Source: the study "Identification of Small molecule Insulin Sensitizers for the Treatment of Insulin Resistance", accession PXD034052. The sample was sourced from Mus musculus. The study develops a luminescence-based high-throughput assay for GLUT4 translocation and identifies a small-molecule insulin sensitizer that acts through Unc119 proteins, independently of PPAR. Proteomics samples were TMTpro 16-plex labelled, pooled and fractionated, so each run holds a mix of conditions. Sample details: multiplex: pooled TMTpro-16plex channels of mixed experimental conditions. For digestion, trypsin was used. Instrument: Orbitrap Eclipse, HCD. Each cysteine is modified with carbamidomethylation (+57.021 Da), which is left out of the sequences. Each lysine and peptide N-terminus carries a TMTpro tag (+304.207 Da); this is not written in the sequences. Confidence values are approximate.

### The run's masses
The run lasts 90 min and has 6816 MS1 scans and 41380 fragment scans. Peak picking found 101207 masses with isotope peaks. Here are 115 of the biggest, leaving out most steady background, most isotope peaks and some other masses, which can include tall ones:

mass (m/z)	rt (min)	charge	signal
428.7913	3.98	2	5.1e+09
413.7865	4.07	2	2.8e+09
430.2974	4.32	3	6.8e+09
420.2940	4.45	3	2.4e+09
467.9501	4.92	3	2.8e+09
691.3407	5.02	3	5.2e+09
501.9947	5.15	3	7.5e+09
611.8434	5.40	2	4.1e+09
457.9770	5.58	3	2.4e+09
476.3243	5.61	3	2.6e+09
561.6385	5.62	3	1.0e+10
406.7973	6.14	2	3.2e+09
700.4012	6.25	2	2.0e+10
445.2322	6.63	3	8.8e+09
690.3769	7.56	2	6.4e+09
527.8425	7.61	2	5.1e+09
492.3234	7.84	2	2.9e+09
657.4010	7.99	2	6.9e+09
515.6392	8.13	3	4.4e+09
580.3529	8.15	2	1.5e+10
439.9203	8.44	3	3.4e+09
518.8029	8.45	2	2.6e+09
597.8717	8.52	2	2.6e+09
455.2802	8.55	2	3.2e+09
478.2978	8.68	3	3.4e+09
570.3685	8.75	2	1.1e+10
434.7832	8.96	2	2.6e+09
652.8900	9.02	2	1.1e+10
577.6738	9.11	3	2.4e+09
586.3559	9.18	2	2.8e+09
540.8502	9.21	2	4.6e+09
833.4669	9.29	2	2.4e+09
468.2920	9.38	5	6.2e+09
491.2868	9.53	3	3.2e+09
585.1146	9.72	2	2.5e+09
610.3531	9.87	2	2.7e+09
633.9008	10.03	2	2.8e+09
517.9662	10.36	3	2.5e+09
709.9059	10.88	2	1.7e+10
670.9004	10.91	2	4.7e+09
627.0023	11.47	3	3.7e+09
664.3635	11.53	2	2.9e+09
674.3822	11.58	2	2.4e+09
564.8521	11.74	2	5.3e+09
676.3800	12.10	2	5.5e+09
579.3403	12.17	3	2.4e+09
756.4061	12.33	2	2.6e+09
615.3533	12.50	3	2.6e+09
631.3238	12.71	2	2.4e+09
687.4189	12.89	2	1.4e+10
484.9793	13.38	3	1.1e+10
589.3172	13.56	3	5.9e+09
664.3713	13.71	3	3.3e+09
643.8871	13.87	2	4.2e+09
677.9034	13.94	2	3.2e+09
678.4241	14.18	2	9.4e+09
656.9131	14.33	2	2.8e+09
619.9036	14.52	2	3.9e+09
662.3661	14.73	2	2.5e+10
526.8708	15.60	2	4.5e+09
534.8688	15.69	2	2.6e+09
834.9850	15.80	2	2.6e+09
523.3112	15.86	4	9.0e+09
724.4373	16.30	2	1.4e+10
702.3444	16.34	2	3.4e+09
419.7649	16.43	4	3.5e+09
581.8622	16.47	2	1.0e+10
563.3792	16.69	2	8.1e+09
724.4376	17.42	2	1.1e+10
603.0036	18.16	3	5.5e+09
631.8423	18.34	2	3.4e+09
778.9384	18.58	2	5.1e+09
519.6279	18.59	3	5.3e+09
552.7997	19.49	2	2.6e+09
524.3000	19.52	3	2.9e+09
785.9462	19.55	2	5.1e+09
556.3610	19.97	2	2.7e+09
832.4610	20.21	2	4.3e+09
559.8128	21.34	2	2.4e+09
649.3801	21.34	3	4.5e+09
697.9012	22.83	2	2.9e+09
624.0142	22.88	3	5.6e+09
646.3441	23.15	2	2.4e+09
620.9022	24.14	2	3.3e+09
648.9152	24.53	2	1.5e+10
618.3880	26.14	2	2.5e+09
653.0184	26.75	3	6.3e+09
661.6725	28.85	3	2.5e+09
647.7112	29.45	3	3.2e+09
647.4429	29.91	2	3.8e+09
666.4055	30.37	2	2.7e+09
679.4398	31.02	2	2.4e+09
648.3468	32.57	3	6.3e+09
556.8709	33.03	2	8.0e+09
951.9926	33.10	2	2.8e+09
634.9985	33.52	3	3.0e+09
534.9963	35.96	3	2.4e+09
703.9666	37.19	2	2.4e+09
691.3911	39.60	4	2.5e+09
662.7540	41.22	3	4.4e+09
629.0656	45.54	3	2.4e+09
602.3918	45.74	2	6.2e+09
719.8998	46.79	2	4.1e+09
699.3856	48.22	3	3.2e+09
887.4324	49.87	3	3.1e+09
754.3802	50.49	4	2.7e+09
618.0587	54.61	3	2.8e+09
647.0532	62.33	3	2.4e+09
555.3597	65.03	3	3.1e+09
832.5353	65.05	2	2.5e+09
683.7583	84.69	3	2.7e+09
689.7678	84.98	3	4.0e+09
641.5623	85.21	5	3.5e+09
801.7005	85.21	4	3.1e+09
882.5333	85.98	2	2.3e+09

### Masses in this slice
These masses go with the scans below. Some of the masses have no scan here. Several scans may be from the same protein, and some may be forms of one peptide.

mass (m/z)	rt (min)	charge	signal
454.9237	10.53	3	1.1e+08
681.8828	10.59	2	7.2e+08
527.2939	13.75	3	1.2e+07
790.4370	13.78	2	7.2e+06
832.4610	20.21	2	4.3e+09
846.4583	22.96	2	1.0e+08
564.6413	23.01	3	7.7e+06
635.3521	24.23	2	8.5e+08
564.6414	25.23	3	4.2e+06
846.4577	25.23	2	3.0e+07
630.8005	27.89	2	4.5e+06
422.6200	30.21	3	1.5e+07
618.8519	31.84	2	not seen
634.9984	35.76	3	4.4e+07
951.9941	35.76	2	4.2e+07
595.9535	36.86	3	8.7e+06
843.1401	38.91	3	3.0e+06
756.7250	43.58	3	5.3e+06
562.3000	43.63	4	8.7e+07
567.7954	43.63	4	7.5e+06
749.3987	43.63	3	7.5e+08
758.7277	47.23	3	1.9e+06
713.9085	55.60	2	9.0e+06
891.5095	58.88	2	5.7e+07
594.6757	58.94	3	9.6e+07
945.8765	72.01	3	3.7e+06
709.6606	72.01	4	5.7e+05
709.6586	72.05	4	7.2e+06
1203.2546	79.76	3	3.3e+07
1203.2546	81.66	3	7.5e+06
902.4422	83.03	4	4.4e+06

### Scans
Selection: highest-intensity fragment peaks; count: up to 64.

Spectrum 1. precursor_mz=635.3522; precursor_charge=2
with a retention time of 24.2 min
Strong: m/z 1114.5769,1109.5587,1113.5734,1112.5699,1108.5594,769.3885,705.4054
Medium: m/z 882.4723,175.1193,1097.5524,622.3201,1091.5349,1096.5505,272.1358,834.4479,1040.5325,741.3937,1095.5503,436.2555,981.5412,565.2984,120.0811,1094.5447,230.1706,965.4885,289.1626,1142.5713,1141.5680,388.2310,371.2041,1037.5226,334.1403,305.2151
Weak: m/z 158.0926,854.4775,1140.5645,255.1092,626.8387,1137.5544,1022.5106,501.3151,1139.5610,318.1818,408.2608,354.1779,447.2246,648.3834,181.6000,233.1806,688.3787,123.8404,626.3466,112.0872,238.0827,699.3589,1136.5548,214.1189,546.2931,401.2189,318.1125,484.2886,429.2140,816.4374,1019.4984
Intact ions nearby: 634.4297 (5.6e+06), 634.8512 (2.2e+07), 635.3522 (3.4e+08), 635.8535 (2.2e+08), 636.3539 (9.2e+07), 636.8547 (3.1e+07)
Possible identities:
- MEGFIVNR (0.99)
From: Prostaglandin reductase 1 (Ptgr1, Q91YR9)
Annotation:
- b4, 769.3885
- y6, 705.4054
- b5, 882.4723
- y1, 175.1193
- b3, 622.3201
- y2-NH3, 272.1358
- y7, 834.4479
- a4, 741.3937
- b1, 436.2555
- b6, 981.5412
- b2, 565.2984
- imm. F, 120.0811
- y2, 289.1626
- y3, 388.2310
- y3-NH3, 371.2041
- internal EGF, 334.1403
- cleaved tag, 305.2151
- y1-NH3, 158.0926
- a5, 854.4775
- precursor-NH3 2+, 626.8387
- y4, 501.3151
- internal GFI, 318.1818
- a1, 408.2608
- internal EGFI, 447.2246
- y5, 648.3834
- y6-NH3, 688.3787
- precursor-H2O 2+, 626.3466
- imm. R-NH3, 112.0872
- y4-NH3, 484.2886
- y7-H2O, 816.4374

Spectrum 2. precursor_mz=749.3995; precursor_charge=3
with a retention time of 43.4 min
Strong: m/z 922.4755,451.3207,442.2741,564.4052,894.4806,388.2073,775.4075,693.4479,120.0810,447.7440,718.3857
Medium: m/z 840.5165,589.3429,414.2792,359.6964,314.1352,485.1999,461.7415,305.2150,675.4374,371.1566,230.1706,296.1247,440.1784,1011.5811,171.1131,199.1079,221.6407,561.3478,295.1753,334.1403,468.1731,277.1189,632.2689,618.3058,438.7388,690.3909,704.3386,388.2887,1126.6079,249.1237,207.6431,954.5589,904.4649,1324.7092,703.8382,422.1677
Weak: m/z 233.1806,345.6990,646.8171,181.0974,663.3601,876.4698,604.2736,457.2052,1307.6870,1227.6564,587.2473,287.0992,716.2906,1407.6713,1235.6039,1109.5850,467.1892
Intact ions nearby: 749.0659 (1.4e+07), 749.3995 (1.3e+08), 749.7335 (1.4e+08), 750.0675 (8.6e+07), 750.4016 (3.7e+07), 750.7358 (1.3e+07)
Possible identities:
- HFEGFPTDGNFELK (0.99)
From: Prostaglandin reductase 1 (Ptgr1, Q91YR9)
Annotation:
- b5, 922.4755
- y1, 451.3207
- b1, 442.2741
- y2, 564.4052
- a5, 894.4806
- b4 2+, 388.2073
- b4, 775.4075
- y3, 693.4479
- imm. F, 120.0810
- b3, 718.3857
- y4, 840.5165
- b2, 589.3429
- a1, 414.2792
- b3 2+, 359.6964
- internal PTD, 314.1352
- internal PTDGN, 485.1999
- b5 2+, 461.7415
- cleaved tag, 305.2150
- y3-H2O, 675.4374
- internal PTDG, 371.1566
- internal PTD-H2O, 296.1247
- y6, 1011.5811
- internal PT-CO, 171.1131
- internal PT, 199.1079
- b1 2+, 221.6407
- a2, 561.3478
- b2 2+, 295.1753
- internal FEG, 334.1403
- internal FE, 277.1189
- internal PTDGNF, 632.2689
- b8 2+, 618.3058
- a3, 690.3909
- b10 2+ isotope, 704.3386
- y7, 1126.6079
- internal FE-CO, 249.1237
- y5, 954.5589
- b5-H2O, 904.4649
- y9, 1324.7092
- b10 2+, 703.8382
- b9 2+, 646.8171
- internal PT-H2O, 181.0974
- y9-NH3, 1307.6870
- y8, 1227.6564
- internal DGN, 287.0992
- b8, 1235.6039
- y7-NH3, 1109.5850

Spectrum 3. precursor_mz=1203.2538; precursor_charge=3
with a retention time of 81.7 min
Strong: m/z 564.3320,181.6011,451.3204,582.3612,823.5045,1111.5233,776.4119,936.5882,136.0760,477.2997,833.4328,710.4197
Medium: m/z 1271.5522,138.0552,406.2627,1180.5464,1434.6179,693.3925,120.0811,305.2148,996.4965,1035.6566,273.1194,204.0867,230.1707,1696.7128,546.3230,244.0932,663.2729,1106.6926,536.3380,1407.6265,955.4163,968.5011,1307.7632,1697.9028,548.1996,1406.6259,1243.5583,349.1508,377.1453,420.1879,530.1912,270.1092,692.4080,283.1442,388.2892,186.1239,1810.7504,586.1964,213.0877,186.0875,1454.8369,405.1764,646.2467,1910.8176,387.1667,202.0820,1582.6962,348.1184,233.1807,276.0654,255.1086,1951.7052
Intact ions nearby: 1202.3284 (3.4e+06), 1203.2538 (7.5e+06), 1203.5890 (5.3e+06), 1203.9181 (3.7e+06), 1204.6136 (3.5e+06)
Possible identities:
- TASPDGYDCYFDNVGGEFSNAVILQMK as its M+1 isotope (0.99)
From: Prostaglandin reductase 1 (Ptgr1, Q91YR9)
Annotation:
- b3, 564.3320
- y1, 451.3204
- y2, 582.3612
- y4, 823.5045
- b8, 1111.5233
- b5, 776.4119
- y5, 936.5882
- imm. Y, 136.0760
- b2, 477.2997
- b6, 833.4328
- y3, 710.4197
- b9, 1271.5522
- b1, 406.2627
- b10, 1434.6179
- y3-NH3, 693.3925
- imm. F, 120.0811
- cleaved tag, 305.2148
- b7, 996.4965
- y6, 1035.6566
- internal SNA, 273.1194
- b12, 1696.7128
- b3-H2O, 546.3230
- internal GGE, 244.0932
- y7, 1106.6926
- a3, 536.3380
- a10 isotope, 1407.6265
- a7, 968.5011
- y9, 1307.7632
- internal PDGYD, 548.1996
- a10, 1406.6259
- a9, 1243.5583
- internal FSN, 349.1508
- internal FDN, 377.1453
- internal FSNA, 420.1879
- internal PDG, 270.1092
- y3-H2O, 692.4080
- b13, 1810.7504
- internal DCYF, 586.1964
- internal PD, 213.0877
- internal NA, 186.0875
- y10, 1454.8369
- internal SN, 202.0820
- internal DC, 276.0654
- internal SNA-H2O, 255.1086

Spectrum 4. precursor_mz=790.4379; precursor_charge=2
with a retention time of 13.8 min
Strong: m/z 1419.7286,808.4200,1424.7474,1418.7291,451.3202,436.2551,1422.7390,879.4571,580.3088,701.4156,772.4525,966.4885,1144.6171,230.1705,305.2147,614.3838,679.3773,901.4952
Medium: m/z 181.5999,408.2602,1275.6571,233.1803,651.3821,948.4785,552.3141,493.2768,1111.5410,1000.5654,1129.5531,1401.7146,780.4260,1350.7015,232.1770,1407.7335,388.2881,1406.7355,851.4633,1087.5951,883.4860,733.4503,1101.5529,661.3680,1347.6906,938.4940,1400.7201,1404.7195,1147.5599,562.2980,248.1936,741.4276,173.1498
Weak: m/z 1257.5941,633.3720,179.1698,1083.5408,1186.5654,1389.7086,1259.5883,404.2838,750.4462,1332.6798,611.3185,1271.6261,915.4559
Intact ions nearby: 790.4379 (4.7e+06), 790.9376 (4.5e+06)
Possible identities:
- MGSVEASYK (0.99)
From: a variant or close relative of Pyruvate kinase PKM (Pkm, P52480)
Annotation:
- b5, 808.4200
- y1, 451.3202
- b1, 436.2551
- b6, 879.4571
- b3, 580.3088
- y3, 701.4156
- y4, 772.4525
- b7, 966.4885
- y8, 1144.6171
- cleaved tag, 305.2147
- y2, 614.3838
- b4, 679.3773
- y5, 901.4952
- a1, 408.2602
- a4, 651.3821
- b7-H2O, 948.4785
- a3, 552.3141
- b2, 493.2768
- b8-H2O, 1111.5410
- y6, 1000.5654
- b8, 1129.5531
- a5, 780.4260
- a6, 851.4633
- y7, 1087.5951
- y5-H2O, 883.4860
- a8, 1101.5529
- b4-H2O, 661.3680
- a7, 938.4940
- b3-H2O, 562.2980

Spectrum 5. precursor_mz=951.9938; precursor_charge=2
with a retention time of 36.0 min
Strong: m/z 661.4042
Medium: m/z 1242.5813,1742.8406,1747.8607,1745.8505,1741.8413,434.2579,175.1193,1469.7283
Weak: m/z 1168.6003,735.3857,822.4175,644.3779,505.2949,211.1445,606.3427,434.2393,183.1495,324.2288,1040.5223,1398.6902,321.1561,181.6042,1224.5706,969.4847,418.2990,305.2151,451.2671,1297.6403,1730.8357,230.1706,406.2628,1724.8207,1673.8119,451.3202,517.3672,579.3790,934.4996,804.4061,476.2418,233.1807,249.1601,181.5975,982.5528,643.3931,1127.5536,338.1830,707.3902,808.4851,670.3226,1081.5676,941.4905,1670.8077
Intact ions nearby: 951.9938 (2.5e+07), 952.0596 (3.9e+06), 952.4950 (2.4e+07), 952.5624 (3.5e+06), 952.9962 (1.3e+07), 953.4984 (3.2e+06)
Possible identities:
- EATESFASDPILYR (0.99)
From: Pyruvate kinase PKM (Pkm, P52480)
Annotation:
- y5, 661.4042
- b9, 1242.5813
- b1, 434.2579
- y1, 175.1193
- y13, 1469.7283
- y10, 1168.6003
- b4, 735.3857
- b5, 822.4175
- y5-NH3, 644.3779
- b2, 505.2949
- internal PI, 211.1445
- b3, 606.3427
- y3-NH3, 434.2393
- internal PI-CO, 183.1495
- internal PIL, 324.2288
- b7, 1040.5223
- y12, 1398.6902
- y2-NH3, 321.1561
- b9-H2O, 1224.5706
- b6, 969.4847
- cleaved tag, 305.2151
- y3, 451.2671
- y11, 1297.6403
- a1, 406.2628
- y8, 934.4996
- b5-H2O, 804.4061
- b8, 1127.5536
- y2, 338.1830
- a4, 707.3902
- y9, 1081.5676
- a6, 941.4905

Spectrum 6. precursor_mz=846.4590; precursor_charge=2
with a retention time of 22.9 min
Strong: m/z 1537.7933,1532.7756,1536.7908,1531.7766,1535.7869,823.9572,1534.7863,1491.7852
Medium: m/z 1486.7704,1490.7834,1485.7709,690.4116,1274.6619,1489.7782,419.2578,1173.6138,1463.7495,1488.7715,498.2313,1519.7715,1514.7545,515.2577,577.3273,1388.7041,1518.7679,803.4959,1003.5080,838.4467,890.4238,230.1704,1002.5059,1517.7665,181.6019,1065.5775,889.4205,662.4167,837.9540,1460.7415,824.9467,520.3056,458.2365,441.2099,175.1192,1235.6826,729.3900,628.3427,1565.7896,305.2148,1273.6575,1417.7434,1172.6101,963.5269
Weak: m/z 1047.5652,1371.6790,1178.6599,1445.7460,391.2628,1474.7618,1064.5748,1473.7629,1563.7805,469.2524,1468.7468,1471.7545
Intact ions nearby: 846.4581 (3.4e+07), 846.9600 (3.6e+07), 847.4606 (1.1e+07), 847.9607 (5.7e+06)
Possible identities:
- NTGIICTIGPAS(+27.99)R (0.85)
From: Pyruvate kinase PKM (Pkm, P52480)
Annotation:
- b4, 690.4116
- b1, 419.2578
- y5-NH3, 498.2313
- y5, 515.2577
- b3, 577.3273
- b5, 803.4959
- y9, 1002.5059
- y8, 889.4205
- a4, 662.4167
- b2, 520.3056
- y4, 458.2365
- y4-NH3, 441.2099
- y1, 175.1192
- y7, 729.3900
- y6, 628.3427
- cleaved tag, 305.2148
- y12, 1273.6575
- y11, 1172.6101
- b6, 963.5269
- a1, 391.2628
- b7, 1064.5748

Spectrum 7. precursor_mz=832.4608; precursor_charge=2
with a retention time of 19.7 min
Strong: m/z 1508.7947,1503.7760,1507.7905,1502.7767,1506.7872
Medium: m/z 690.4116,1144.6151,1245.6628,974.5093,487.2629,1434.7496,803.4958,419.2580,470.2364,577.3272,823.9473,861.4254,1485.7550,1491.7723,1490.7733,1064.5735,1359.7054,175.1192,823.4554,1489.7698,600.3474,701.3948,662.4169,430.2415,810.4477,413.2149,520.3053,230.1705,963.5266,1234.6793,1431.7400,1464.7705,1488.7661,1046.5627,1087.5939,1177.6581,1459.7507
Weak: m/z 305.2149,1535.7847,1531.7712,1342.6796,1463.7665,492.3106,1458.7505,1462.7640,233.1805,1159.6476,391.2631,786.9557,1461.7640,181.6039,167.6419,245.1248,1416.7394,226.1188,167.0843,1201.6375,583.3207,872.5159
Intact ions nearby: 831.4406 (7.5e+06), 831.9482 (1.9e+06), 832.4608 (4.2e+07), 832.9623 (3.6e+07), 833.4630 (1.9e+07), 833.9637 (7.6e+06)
Compared with scan 6, the neutral mass is about 28.00 Da lighter. The peaks in common include that scan's b1, b2, b3, b4, b5, b6, b7 and y1. Shifted by that mass: that scan's y4 to 430.2415, y5 to 487.2629, y6 to 600.3474, y7 to 701.3948, y8 to 861.4254.
Possible identities:
- NTGIICTIGPASR (0.99)
From: Pyruvate kinase PKM (Pkm, P52480)
Annotation:
- b4, 690.4116
- y11, 1144.6151
- y12, 1245.6628
- y9, 974.5093
- y5, 487.2629
- b5, 803.4958
- b1, 419.2580
- y5-NH3, 470.2364
- b3, 577.3272
- precursor-NH3 2+, 823.9473
- y8, 861.4254
- b7, 1064.5735
- y1, 175.1192
- precursor-H2O 2+, 823.4554
- y6, 600.3474
- y7, 701.3948
- a4, 662.4169
- y4, 430.2415
- y4-NH3, 413.2149
- b2, 520.3053
- b6, 963.5266
- b9, 1234.6793
- b7-H2O, 1046.5627
- y10, 1087.5939
- b8, 1177.6581
- cleaved tag, 305.2149
- a2, 492.3106
- b8-H2O, 1159.6476
- a1, 391.2631
- y2-NH3, 245.1248
- internal GPA, 226.1188
- y6-NH3, 583.3207

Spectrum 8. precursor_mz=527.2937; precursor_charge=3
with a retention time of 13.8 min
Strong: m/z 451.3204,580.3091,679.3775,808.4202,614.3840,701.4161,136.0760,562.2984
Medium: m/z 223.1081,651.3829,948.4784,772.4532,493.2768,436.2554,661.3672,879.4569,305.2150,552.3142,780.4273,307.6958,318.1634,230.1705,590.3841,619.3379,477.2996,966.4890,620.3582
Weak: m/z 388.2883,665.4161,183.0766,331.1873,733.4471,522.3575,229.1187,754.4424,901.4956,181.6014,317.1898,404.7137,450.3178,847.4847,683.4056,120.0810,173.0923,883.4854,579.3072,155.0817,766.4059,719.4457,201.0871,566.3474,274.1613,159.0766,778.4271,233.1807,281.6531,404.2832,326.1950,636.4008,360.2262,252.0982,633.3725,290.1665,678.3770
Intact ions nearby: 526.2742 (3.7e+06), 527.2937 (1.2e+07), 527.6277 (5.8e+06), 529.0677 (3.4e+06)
The same neutral mass as scan 4, at another charge and at about the same time. The peaks in common include scan 4's b5, b6, b7, y1, y2, y3, y4 and y5.
Possible identities:
- MGSVEASYK (0.99)
From: a variant or close relative of Pyruvate kinase PKM (Pkm, P52480)
Annotation:
- y1, 451.3204
- b3, 580.3091
- b4, 679.3775
- b5, 808.4202
- y2, 614.3840
- y3, 701.4161
- imm. Y, 136.0760
- b3-H2O, 562.2984
- a4, 651.3829
- b7-H2O, 948.4784
- y4, 772.4532
- b2, 493.2768
- b1, 436.2554
- b4-H2O, 661.3672
- b6, 879.4569
- cleaved tag, 305.2150
- a3, 552.3142
- a5, 780.4273
- y2 2+, 307.6958
- b7, 966.4890
- internal EA-H2O, 183.0766
- internal VE, 229.1187
- y4-H2O, 754.4424
- y5, 901.4956
- y3-H2O, 683.4056
- internal EA-CO, 173.0923
- y5-H2O, 883.4854
- internal EA, 201.0871
- internal AS, 159.0766

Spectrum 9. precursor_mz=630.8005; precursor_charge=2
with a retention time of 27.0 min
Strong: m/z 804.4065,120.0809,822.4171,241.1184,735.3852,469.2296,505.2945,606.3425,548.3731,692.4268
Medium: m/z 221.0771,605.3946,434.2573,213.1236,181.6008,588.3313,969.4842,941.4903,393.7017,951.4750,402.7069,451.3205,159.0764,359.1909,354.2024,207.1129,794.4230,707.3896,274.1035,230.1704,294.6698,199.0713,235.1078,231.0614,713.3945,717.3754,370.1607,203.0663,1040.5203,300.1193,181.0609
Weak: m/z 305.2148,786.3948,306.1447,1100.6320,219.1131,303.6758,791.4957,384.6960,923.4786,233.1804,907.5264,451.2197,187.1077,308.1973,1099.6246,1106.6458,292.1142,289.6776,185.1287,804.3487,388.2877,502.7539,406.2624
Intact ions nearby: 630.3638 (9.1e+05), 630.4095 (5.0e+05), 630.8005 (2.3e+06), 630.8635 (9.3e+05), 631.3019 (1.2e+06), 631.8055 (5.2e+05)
Compared with scan 5, this peptide measures about 642.39 Da lighter. Shared peaks include scan 5's b1, b2, b3, b4, b5, b6 and b7. Moved by the same mass: that scan's y8 to 292.1142 (y3 here).
Possible identities:
- EATESFASD (0.99)
From: Pyruvate kinase PKM (Pkm, P52480)
Annotation:
- b5-H2O, 804.4065
- imm. F, 120.0809
- b5, 822.4171
- b4, 735.3852
- b2, 505.2945
- b3, 606.3425
- y2, 221.0771
- b1, 434.2573
- b3-H2O, 588.3313
- b6, 969.4842
- a6, 941.4903
- b6-H2O, 951.4750
- internal AS, 159.0764
- internal SF-CO, 207.1129
- a5, 794.4230
- a4, 707.3896
- y3-H2O, 274.1035
- internal SF, 235.1078
- b4-H2O, 717.3754
- y2-H2O, 203.0663
- b7, 1040.5203
- cleaved tag, 305.2148
- internal SFA, 306.1447
- internal FA, 219.1131
- y3, 292.1142
- a1, 406.2624

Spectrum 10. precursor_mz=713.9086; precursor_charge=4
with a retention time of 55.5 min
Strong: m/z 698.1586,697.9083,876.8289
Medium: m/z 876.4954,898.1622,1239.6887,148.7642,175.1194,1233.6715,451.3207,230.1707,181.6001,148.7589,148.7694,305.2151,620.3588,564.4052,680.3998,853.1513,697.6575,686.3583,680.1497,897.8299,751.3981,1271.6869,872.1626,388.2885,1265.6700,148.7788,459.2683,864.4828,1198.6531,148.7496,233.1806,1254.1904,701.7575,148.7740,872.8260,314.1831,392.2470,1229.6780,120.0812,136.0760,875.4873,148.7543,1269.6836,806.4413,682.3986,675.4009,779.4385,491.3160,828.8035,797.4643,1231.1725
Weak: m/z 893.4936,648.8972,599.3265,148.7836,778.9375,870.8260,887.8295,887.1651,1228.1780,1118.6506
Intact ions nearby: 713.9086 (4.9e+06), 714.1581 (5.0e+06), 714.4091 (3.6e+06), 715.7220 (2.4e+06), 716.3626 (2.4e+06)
Possible identities:
- SVEMLKEMIKSGM(+15.99)NVAR as its M+1 isotope (0.75)
- SVEMLKEM(+15.99)IKSGMNVAR as its M+1 isotope (0.15)
The peaks do not settle the modification site.
From: Pyruvate kinase PKM (Pkm, P52480)
Annotation for the leading candidate:
- precursor-CH4SO 4+ 2nd isotope, 698.1586
- precursor-CH4SO 4+ isotope, 697.9083
- y1, 175.1194
- cleaved tag, 305.2151
- b3, 620.3588
- precursor-CH4SO 4+, 697.6575
- y7-CH4SO, 686.3583
- b4, 751.3981
- y4, 459.2683
- b5, 864.4828
- b14 2+, 1254.1904
- b1, 392.2470
- b8 2+ isotope, 779.4385
- b2, 491.3160
- b6 2+, 648.8972
- y6-CH4SO, 599.3265
- b8 2+, 778.9375

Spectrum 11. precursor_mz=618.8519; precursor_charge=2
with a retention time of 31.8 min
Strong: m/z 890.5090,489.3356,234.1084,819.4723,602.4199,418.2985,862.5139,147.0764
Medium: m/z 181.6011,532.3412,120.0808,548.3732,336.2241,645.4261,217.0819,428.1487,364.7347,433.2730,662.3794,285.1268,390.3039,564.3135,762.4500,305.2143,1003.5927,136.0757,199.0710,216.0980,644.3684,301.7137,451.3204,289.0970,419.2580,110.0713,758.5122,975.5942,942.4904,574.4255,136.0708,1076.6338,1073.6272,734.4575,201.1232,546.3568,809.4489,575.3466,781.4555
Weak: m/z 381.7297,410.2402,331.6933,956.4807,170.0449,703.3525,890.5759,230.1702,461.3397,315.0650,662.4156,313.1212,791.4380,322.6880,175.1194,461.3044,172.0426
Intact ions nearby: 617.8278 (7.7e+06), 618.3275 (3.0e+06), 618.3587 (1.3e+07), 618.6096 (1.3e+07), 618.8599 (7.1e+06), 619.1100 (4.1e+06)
Possible identities:
- IAICGAISQ (0.99)
From: Prostaglandin reductase 1 (Ptgr1, Q91YR9)
Annotation:
- b6, 890.5090
- b2, 489.3356
- y2, 234.1084
- b5, 819.4723
- b3, 602.4199
- b1, 418.2985
- a6, 862.5139
- y1, 147.0764
- y2-NH3, 217.0819
- a1, 390.3039
- b4, 762.4500
- cleaved tag, 305.2143
- b7, 1003.5927
- y2-H2O, 216.0980
- internal CGA, 289.0970
- a7, 975.5942
- a3, 574.4255
- a4, 734.4575
- internal IS, 201.1232
- a2, 461.3397

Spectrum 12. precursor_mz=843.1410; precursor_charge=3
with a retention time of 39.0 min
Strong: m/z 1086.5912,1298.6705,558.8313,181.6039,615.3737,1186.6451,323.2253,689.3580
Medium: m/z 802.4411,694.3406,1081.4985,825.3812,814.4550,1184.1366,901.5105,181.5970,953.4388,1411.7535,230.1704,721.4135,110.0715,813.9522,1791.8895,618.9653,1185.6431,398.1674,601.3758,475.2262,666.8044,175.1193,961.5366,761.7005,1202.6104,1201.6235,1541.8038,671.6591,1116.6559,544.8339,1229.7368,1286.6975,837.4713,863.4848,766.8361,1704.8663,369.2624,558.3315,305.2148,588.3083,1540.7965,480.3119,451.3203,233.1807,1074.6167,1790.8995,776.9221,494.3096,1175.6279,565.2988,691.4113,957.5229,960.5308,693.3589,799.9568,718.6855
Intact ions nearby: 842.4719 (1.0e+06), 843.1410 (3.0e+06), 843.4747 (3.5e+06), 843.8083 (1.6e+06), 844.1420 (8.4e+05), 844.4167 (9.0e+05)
Possible identities:
- CLAAALIVLTESGRSAHQVAR (0.60)
From: a variant or close relative of Pyruvate kinase PKM (Pkm, P52480), if the peptide is right
Annotation:
- y12, 1298.6705
- y13, 1411.7535
- imm. H, 110.0715
- y1, 175.1193
- b8, 1116.6559
- b9, 1229.7368
- precursor-NH3 3+, 837.4713
- cleaved tag, 305.2148

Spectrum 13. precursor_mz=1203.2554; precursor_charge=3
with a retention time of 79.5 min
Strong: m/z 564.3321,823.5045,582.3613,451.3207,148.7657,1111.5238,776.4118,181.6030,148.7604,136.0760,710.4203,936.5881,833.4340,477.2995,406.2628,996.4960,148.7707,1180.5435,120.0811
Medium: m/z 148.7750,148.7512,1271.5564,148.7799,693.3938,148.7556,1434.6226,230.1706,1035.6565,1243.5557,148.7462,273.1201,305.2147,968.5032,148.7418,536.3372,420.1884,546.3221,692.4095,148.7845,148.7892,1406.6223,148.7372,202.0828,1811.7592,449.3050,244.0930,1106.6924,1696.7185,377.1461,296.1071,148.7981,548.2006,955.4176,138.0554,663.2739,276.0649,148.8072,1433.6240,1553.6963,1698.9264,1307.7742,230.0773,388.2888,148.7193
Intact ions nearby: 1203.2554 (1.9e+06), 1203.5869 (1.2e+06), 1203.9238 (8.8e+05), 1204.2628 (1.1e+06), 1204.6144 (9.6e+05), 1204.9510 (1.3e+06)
Possible identities:
- TASPDGYDCYFDNVGGEFSNAVILQMK as its M+1 isotope (0.98)
From: Prostaglandin reductase 1 (Ptgr1, Q91YR9)
Annotation:
- b3, 564.3321
- y4, 823.5045
- y2, 582.3613
- y1, 451.3207
- b8, 1111.5238
- b5, 776.4118
- imm. Y, 136.0760
- y3, 710.4203
- y5, 936.5881
- b6, 833.4340
- b2, 477.2995
- b1, 406.2628
- b7, 996.4960
- imm. F, 120.0811
- b9, 1271.5564
- y3-NH3, 693.3938
- b10, 1434.6226
- y6, 1035.6565
- a9, 1243.5557
- internal SNA, 273.1201
- cleaved tag, 305.2147
- a7, 968.5032
- a3, 536.3372
- internal FSNA, 420.1884
- b3-H2O, 546.3221
- y3-H2O, 692.4095
- a10, 1406.6223
- internal SN, 202.0828
- a2, 449.3050
- internal GGE, 244.0930
- y7, 1106.6924
- b12, 1696.7185
- internal FDN, 377.1461
- internal PDGYD, 548.2006
- internal DC, 276.0649
- y9, 1307.7742
- internal DN, 230.0773

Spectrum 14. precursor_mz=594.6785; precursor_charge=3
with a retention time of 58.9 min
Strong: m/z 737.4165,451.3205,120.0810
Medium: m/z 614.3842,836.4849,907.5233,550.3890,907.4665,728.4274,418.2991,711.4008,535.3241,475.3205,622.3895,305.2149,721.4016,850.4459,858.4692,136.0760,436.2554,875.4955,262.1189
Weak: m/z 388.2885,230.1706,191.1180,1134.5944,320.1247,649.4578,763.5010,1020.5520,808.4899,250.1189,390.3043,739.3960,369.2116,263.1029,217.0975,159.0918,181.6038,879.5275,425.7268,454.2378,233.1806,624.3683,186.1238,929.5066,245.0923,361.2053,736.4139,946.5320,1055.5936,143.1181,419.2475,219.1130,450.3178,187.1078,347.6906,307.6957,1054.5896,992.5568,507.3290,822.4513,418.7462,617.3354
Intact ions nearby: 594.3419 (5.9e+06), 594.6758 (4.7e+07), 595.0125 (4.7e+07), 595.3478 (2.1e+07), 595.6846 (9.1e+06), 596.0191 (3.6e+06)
Possible identities:
- LGFDVAFNYK (0.90)
From: Prostaglandin reductase 1 (Ptgr1, Q91YR9)
Annotation:
- b4, 737.4165
- y1, 451.3205
- imm. F, 120.0810
- y2, 614.3842
- b5, 836.4849
- b6, 907.5233
- y3, 728.4274
- b1, 418.2991
- y3-NH3, 711.4008
- b2, 475.3205
- b3, 622.3895
- cleaved tag, 305.2149
- y4-NH3, 858.4692
- imm. Y, 136.0760
- y4, 875.4955
- internal FN, 262.1189
- internal AF-CO, 191.1180
- internal GFD, 320.1247
- a5, 808.4899
- a1, 390.3043
- internal FD, 263.1029
- a6, 879.5275
- y5-NH3, 929.5066
- y5, 946.5320
- b7 isotope, 1055.5936
- internal AF, 219.1130
- y2 2+, 307.6957
- b7, 1054.5896

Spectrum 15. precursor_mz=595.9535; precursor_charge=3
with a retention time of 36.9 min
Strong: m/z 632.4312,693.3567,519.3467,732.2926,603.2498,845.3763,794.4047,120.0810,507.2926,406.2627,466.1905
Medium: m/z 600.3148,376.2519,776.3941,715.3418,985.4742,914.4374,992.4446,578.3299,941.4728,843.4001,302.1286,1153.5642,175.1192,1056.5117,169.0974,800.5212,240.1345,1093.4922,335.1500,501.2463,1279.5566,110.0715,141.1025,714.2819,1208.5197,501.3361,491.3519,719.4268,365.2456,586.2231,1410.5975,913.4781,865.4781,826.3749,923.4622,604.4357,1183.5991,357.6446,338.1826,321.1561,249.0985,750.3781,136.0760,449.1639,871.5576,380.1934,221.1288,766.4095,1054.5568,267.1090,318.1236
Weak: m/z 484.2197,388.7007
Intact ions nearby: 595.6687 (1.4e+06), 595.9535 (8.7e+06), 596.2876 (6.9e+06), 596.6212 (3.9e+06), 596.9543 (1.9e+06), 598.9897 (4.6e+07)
Possible identities:
- AMADTFLEHMCR (0.99)
From: Pyruvate kinase PKM (Pkm, P52480)
Annotation:
- b4, 693.3567
- y5, 732.2926
- y4, 603.2498
- y6, 845.3763
- b5, 794.4047
- imm. F, 120.0810
- b2, 507.2926
- y3, 466.1905
- b1, 376.2519
- b5-H2O, 776.3941
- y7, 992.4446
- b3, 578.3299
- b6, 941.4728
- y4 2+, 302.1286
- y1, 175.1192
- y8, 1093.4922
- y2, 335.1500
- y10, 1279.5566
- imm. H, 110.0715
- y5-H2O, 714.2819
- y9, 1208.5197
- y4-NH3, 586.2231
- y11, 1410.5975
- a6, 913.4781
- b6-H2O, 923.4622
- b8, 1183.5991
- y5-H2O 2+, 357.6446
- internal EH-H2O, 249.0985
- y3-NH3, 449.1639
- internal LEH, 380.1934
- a5, 766.4095
- b7, 1054.5568
- internal EH, 267.1090
- y2-NH3, 318.1236

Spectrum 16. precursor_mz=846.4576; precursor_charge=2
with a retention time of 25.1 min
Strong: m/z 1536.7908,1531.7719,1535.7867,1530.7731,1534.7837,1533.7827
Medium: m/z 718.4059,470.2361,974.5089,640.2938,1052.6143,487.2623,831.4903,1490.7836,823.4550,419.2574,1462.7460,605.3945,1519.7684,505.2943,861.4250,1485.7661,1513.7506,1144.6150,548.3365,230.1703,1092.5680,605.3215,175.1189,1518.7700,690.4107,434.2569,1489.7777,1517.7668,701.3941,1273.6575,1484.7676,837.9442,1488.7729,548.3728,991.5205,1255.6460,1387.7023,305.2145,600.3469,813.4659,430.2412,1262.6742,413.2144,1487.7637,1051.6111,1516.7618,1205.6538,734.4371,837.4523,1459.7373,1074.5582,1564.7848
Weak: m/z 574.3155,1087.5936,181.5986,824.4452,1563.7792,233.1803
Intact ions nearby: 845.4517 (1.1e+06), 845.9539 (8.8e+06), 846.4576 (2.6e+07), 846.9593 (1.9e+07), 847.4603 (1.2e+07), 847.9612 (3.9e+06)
The same precursor as scan 6, but 2 min later. A modification may sit on another residue here, which would move the fragments between the two sites. Recurring here: that scan's b1, y1 and y12.
Possible identities:
- NT(+27.99)GIICTIGPASR (0.90)
From: Pyruvate kinase PKM (Pkm, P52480)
Annotation:
- b4, 718.4059
- y5-NH3, 470.2361
- y9, 974.5089
- y5, 487.2623
- b5, 831.4903
- b1, 419.2574
- y8, 861.4250
- y11, 1144.6150
- b7, 1092.5680
- b3, 605.3215
- y1, 175.1189
- a4, 690.4107
- y7, 701.3941
- y12, 1273.6575
- precursor-NH3 2+, 837.9442
- b6, 991.5205
- y12-H2O, 1255.6460
- cleaved tag, 305.2145
- y6, 600.3469
- y4, 430.2412
- b9, 1262.6742
- y4-NH3, 413.2144
- b8, 1205.6538
- precursor-H2O 2+, 837.4523
- b7-H2O, 1074.5582
- y10, 1087.5936

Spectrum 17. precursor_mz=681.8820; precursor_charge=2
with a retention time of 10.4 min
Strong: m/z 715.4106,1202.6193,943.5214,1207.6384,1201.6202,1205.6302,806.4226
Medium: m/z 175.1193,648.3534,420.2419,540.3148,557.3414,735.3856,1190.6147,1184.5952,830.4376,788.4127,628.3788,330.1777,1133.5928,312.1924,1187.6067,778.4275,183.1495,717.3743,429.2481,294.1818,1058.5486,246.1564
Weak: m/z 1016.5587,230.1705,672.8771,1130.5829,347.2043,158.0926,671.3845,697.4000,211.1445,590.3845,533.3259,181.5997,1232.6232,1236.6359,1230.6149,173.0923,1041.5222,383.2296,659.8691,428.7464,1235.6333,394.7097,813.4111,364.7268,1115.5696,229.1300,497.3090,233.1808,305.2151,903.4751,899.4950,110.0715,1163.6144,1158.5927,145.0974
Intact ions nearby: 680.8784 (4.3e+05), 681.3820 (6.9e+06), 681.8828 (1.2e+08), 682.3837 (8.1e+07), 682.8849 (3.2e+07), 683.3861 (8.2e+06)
Possible identities:
- DIDSAPITAR (0.99)
From: Pyruvate kinase PKM (Pkm, P52480)
Annotation:
- y7, 715.4106
- y9, 943.5214
- b5, 806.4226
- y1, 175.1193
- b3, 648.3534
- b1, 420.2419
- y5-NH3, 540.3148
- y5, 557.3414
- b4, 735.3856
- y8, 830.4376
- b5-H2O, 788.4127
- y6, 628.3788
- y3-NH3, 330.1777
- internal PIT, 312.1924
- a5, 778.4275
- internal PI-CO, 183.1495
- b4-H2O, 717.3743
- internal PIT-H2O, 294.1818
- y2, 246.1564
- b7, 1016.5587
- precursor-H2O 2+, 672.8771
- y3, 347.2043
- y1-NH3, 158.0926
- y7-H2O, 697.4000
- internal PI, 211.1445
- b2, 533.3259
- internal TA, 173.0923
- internal APIT, 383.2296
- y8-NH3, 813.4111
- y2-NH3, 229.1300
- cleaved tag, 305.2151
- b6, 903.4751
- internal TA-CO, 145.0974

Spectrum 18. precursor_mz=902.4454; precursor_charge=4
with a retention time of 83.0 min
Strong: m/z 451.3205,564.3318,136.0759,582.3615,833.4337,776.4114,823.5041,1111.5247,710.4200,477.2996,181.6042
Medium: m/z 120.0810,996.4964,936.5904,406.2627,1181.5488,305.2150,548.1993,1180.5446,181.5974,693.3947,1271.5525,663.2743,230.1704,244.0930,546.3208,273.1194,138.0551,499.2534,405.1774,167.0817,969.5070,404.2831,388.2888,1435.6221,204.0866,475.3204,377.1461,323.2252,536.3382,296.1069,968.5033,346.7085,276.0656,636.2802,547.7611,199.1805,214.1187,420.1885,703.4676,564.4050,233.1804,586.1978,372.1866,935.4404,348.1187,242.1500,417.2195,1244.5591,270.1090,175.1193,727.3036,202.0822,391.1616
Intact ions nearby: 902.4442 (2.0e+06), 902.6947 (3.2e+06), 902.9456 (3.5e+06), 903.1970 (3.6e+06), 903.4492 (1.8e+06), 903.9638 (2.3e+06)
Possible identities:
- TASPDGYDCYFDNVGGEFSNAVILQMK (0.99)
From: Prostaglandin reductase 1 (Ptgr1, Q91YR9)
Annotation:
- y1, 451.3205
- b3, 564.3318
- imm. Y, 136.0759
- y2, 582.3615
- b6, 833.4337
- b5, 776.4114
- y4, 823.5041
- b8, 1111.5247
- y3, 710.4200
- b2, 477.2996
- imm. F, 120.0810
- b7, 996.4964
- y5, 936.5904
- b1, 406.2627
- cleaved tag, 305.2150
- internal PDGYD, 548.1993
- y3-NH3, 693.3947
- b9, 1271.5525
- internal GGE, 244.0930
- b3-H2O, 546.3208
- internal SNA, 273.1194
- a7 isotope, 969.5070
- internal FDN, 377.1461
- a3, 536.3382
- a7, 968.5033
- internal DC, 276.0656
- internal NV, 214.1187
- internal FSNA, 420.1885
- internal DCYF, 586.1978
- internal SNAV, 372.1866
- internal LQ, 242.1500
- internal PDG, 270.1090
- internal SN, 202.0822
- internal GGEF, 391.1616

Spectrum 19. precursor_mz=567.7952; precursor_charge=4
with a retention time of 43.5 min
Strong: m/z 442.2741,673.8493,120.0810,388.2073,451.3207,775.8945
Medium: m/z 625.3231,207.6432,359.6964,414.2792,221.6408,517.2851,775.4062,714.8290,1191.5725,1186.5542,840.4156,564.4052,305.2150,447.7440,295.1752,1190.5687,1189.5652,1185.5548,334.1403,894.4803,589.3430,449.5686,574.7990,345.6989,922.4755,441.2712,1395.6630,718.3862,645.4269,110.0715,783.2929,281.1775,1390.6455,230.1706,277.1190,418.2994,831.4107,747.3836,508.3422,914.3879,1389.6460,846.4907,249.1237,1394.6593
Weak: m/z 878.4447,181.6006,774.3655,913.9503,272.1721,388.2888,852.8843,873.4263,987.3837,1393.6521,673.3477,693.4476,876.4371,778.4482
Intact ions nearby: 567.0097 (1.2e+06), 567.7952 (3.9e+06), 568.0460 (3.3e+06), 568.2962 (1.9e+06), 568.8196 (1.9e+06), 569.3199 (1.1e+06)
Against scan 2, this peptide measures about 21.98 Da heavier. Shared peaks include scan 2's b3, b3 2+, b4, b4 2+, b5, y1, y2 and y3. Moved by the same mass, divided by the ion's charge: that scan's b10 2+ to 714.8290.
Possible identities:
- HFEGFPTDGNFELK, carrying a sodium ion in place of a proton (+21.982 Da) at an undetermined site (0.90)
From: Prostaglandin reductase 1 (Ptgr1, Q91YR9)
Annotation:
- b1, 442.2741
- y9 2+, 673.8493
- imm. F, 120.0810
- b4 2+, 388.2073
- y1, 451.3207
- y11 2+, 775.8945
- y8 2+, 625.3231
- b3 2+, 359.6964
- a1, 414.2792
- b1 2+, 221.6408
- b4, 775.4062
- b10 2+, 714.8290
- y12 2+, 840.4156
- y2, 564.4052
- cleaved tag, 305.2150
- b2 2+, 295.1752
- internal FEG, 334.1403
- a5, 894.4803
- b2, 589.3430
- y7 2+, 574.7990
- b5, 922.4755
- b3, 718.3862
- imm. H, 110.0715
- internal FE, 277.1190
- y12-H2O 2+, 831.4107
- y10 2+, 747.3836
- internal FE-CO, 249.1237
- y13 2+, 913.9503
- b12 2+, 852.8843
- y3, 693.4476

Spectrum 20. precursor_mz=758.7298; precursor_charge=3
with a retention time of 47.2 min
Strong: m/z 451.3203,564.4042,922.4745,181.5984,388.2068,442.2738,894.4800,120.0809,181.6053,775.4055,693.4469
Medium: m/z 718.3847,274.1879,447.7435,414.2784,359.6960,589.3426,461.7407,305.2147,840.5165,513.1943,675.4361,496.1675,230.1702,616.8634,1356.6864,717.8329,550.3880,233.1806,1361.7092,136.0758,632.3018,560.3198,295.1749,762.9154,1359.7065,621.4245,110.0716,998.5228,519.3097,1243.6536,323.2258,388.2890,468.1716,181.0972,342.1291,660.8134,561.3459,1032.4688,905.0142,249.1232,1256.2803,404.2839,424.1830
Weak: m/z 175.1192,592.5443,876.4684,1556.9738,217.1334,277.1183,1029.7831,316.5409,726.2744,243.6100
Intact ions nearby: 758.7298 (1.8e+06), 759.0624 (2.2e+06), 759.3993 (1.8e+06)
Compared with scan 2, this peptide measures about 27.99 Da heavier. Recurring here: scan 2's b4, b4 2+, b5, b5 2+, y1, y2, y3 and y4. Moved by the same mass, divided by the ion's charge: scan 2's b8 2+ to 632.3018, b9 2+ to 660.8134, b10 2+ to 717.8329.
Possible identities:
- HFEGFPT(+27.99)DGNFELK (0.85)
From: Prostaglandin reductase 1 (Ptgr1, Q91YR9)
Annotation:
- y1, 451.3203
- y2, 564.4042
- b5, 922.4745
- b4 2+, 388.2068
- b1, 442.2738
- a5, 894.4800
- imm. F, 120.0809
- b4, 775.4055
- y3, 693.4469
- b3, 718.3847
- a1, 414.2784
- b3 2+, 359.6960
- b2, 589.3426
- b5 2+, 461.7407
- cleaved tag, 305.2147
- y4, 840.5165
- internal PT(+27.99)DGN, 513.1943
- y3-H2O, 675.4361
- b10 2+, 717.8329
- b8 2+, 632.3018
- b2 2+, 295.1749
- imm. H, 110.0716
- internal PT(+27.99)D, 342.1291
- b9 2+, 660.8134
- a2, 561.3459
- internal FE-CO, 249.1232
- internal FE, 277.1183

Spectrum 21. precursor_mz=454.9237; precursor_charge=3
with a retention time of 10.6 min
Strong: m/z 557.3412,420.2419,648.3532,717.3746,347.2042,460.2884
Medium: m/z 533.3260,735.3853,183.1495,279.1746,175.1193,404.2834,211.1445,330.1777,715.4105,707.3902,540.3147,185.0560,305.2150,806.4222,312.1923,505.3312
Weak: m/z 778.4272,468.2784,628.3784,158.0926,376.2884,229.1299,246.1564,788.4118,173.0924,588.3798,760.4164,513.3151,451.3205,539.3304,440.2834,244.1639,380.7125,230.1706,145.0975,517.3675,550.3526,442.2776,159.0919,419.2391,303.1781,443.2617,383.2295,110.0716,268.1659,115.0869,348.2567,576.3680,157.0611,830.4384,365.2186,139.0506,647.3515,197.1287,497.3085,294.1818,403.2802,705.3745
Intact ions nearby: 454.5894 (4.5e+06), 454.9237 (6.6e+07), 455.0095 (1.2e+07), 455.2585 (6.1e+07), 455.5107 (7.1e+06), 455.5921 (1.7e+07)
Same neutral mass as scan 17, in a different charge state and at about the same time. The peaks in common include scan 17's b5, y1, y2, y3, y5, y6, y7 and y8.
Possible identities:
- DIDSAPITAR (0.99)
From: Pyruvate kinase PKM (Pkm, P52480)
Annotation:
- y5, 557.3412
- b1, 420.2419
- b3, 648.3532
- b4-H2O, 717.3746
- y3, 347.2042
- y4, 460.2884
- b2, 533.3260
- b4, 735.3853
- internal PI-CO, 183.1495
- y5 2+, 279.1746
- y1, 175.1193
- internal PI, 211.1445
- y3-NH3, 330.1777
- y7, 715.4105
- a4, 707.3902
- y5-NH3, 540.3147
- cleaved tag, 305.2150
- b5, 806.4222
- internal PIT, 312.1923
- a2, 505.3312
- a5, 778.4272
- y6, 628.3784
- y1-NH3, 158.0926
- y2-NH3, 229.1299
- y2, 246.1564
- b5-H2O, 788.4118
- internal TA, 173.0924
- y5-H2O, 539.3304
- internal TA-CO, 145.0975
- y4-H2O, 442.2776
- y4-NH3, 443.2617
- internal APIT, 383.2295
- y8, 830.4384
- internal PIT-H2O, 294.1818

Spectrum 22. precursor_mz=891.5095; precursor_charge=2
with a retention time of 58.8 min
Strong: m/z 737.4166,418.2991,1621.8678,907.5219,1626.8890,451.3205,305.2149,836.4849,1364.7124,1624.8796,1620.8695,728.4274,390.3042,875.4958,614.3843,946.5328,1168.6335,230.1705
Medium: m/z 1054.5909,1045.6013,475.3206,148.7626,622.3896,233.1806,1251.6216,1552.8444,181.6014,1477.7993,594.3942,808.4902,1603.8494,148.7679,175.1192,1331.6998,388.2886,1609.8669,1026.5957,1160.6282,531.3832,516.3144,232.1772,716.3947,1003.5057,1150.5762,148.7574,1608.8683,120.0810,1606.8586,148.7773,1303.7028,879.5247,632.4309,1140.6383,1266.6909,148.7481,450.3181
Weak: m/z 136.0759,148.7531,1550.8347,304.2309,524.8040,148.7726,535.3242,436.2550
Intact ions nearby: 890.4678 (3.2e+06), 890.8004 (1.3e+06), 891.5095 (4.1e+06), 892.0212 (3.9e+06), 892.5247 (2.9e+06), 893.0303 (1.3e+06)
The same neutral mass as scan 14, at another charge and at about the same time. Shared peaks include scan 14's b5, b6, b7, y1, y2, y3, y4 and y5.
Possible identities:
- LGFDVAFNYK (0.99)
From: Prostaglandin reductase 1 (Ptgr1, Q91YR9)
Annotation:
- b4, 737.4166
- b1, 418.2991
- b6, 907.5219
- y1, 451.3205
- cleaved tag, 305.2149
- b5, 836.4849
- y9, 1364.7124
- y3, 728.4274
- a1, 390.3042
- y4, 875.4958
- y2, 614.3843
- y5, 946.5328
- b8, 1168.6335
- b7, 1054.5909
- y6, 1045.6013
- b2, 475.3206
- b3, 622.3896
- a3, 594.3942
- a5, 808.4902
- b9, 1331.6998
- a7, 1026.5957
- y7, 1160.6282
- imm. F, 120.0810
- a9, 1303.7028
- a6, 879.5247
- a8, 1140.6383
- imm. Y, 136.0759

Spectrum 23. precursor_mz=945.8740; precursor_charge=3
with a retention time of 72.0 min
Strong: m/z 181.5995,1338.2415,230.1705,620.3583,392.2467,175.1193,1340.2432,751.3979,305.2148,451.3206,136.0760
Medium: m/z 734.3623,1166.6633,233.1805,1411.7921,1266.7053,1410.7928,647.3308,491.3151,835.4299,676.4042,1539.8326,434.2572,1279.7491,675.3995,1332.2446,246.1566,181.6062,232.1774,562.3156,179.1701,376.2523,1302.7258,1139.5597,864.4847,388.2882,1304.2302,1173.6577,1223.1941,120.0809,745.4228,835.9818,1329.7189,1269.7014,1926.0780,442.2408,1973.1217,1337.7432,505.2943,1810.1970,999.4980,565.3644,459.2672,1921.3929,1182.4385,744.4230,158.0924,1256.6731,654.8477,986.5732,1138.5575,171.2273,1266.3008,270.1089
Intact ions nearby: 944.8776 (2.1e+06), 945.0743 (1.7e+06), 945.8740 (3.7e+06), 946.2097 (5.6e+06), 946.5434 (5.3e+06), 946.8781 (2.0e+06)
Possible identities:
- SVEMLKEMIKSGMNVAR (0.99)
From: Pyruvate kinase PKM (Pkm, P52480)
Annotation:
- b3, 620.3583
- b1, 392.2467
- y1, 175.1193
- b4, 751.3979
- cleaved tag, 305.2148
- y7, 734.3623
- y8, 1166.6633
- y10 isotope, 1411.7921
- y10, 1410.7928
- y6, 647.3308
- b2, 491.3151
- y11, 1539.8326
- y9, 1279.7491
- y2, 246.1566
- b5, 864.4847
- y4-NH3, 442.2408
- y4, 459.2672
- y1-NH3, 158.0924
- y12 2+, 986.5732

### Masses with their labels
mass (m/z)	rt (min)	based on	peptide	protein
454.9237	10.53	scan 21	DIDSAPITAR	Pkm
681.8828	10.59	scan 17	DIDSAPITAR	Pkm
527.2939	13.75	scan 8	MGSVEASYK	a variant or close relative of Pkm
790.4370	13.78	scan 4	MGSVEASYK	a variant or close relative of Pkm
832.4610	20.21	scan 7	NTGIICTIGPASR	Pkm
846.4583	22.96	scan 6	NTGIICTIGPAS(+27.99)R	Pkm
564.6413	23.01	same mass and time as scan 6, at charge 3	NTGIICTIGPAS(+27.99)R	Pkm
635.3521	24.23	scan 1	MEGFIVNR	Ptgr1
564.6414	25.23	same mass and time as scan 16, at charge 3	NT(+27.99)GIICTIGPASR	Pkm
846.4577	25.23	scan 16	NT(+27.99)GIICTIGPASR	Pkm
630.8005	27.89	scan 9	EATESFASD	Pkm
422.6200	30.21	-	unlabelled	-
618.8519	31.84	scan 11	IAICGAISQ	Ptgr1
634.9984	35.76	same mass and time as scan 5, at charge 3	EATESFASDPILYR	Pkm
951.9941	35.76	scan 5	EATESFASDPILYR	Pkm
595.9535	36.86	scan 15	AMADTFLEHMCR	Pkm
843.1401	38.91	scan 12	CLAAALIVLTESGRSAHQVAR (uncertain)	a variant or close relative of Pkm, if the peptide is right
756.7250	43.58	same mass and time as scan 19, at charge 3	HFEGFPTDGNFELK plus a sodium ion in place of a proton (+21.982 Da), site not determined	Ptgr1
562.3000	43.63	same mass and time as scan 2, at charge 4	HFEGFPTDGNFELK	Ptgr1
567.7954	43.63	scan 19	HFEGFPTDGNFELK with a sodium ion in place of a proton (+21.982 Da) (unlocalised)	Ptgr1
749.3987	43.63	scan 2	HFEGFPTDGNFELK	Ptgr1
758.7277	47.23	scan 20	HFEGFPT(+27.99)DGNFELK	Ptgr1
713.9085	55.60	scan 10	SVEMLKEMIKSGM(+15.99)NVAR as its M+1 isotope (site uncertain)	Pkm
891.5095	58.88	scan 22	LGFDVAFNYK	Ptgr1
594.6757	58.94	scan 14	LGFDVAFNYK	Ptgr1
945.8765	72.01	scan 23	SVEMLKEMIKSGMNVAR	Pkm
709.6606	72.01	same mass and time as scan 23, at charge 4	SVEMLKEMIKSGMNVAR	Pkm
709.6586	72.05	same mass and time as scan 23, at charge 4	SVEMLKEMIKSGMNVAR	Pkm
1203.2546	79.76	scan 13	TASPDGYDCYFDNVGGEFSNAVILQMK as its M+1 isotope	Ptgr1
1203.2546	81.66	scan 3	TASPDGYDCYFDNVGGEFSNAVILQMK as its M+1 isotope	Ptgr1
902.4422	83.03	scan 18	TASPDGYDCYFDNVGGEFSNAVILQMK	Ptgr1

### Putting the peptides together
- Scans 1, 2, 3, 11, 13, 14, 18, 19, 20 and 22: 5 peptides of Prostaglandin reductase 1 (Ptgr1, Q91YR9). These scans cover residues 12-25, 185-194, 205-231, 236-244 and 267-274 of its 329 residues.
- Scans 4, 5, 6, 7, 8, 9, 10, 15, 16, 17, 21 and 23: 7 peptides of Pyruvate kinase PKM (Pkm, P52480) or of its close relatives. Scan 12 may belong here too.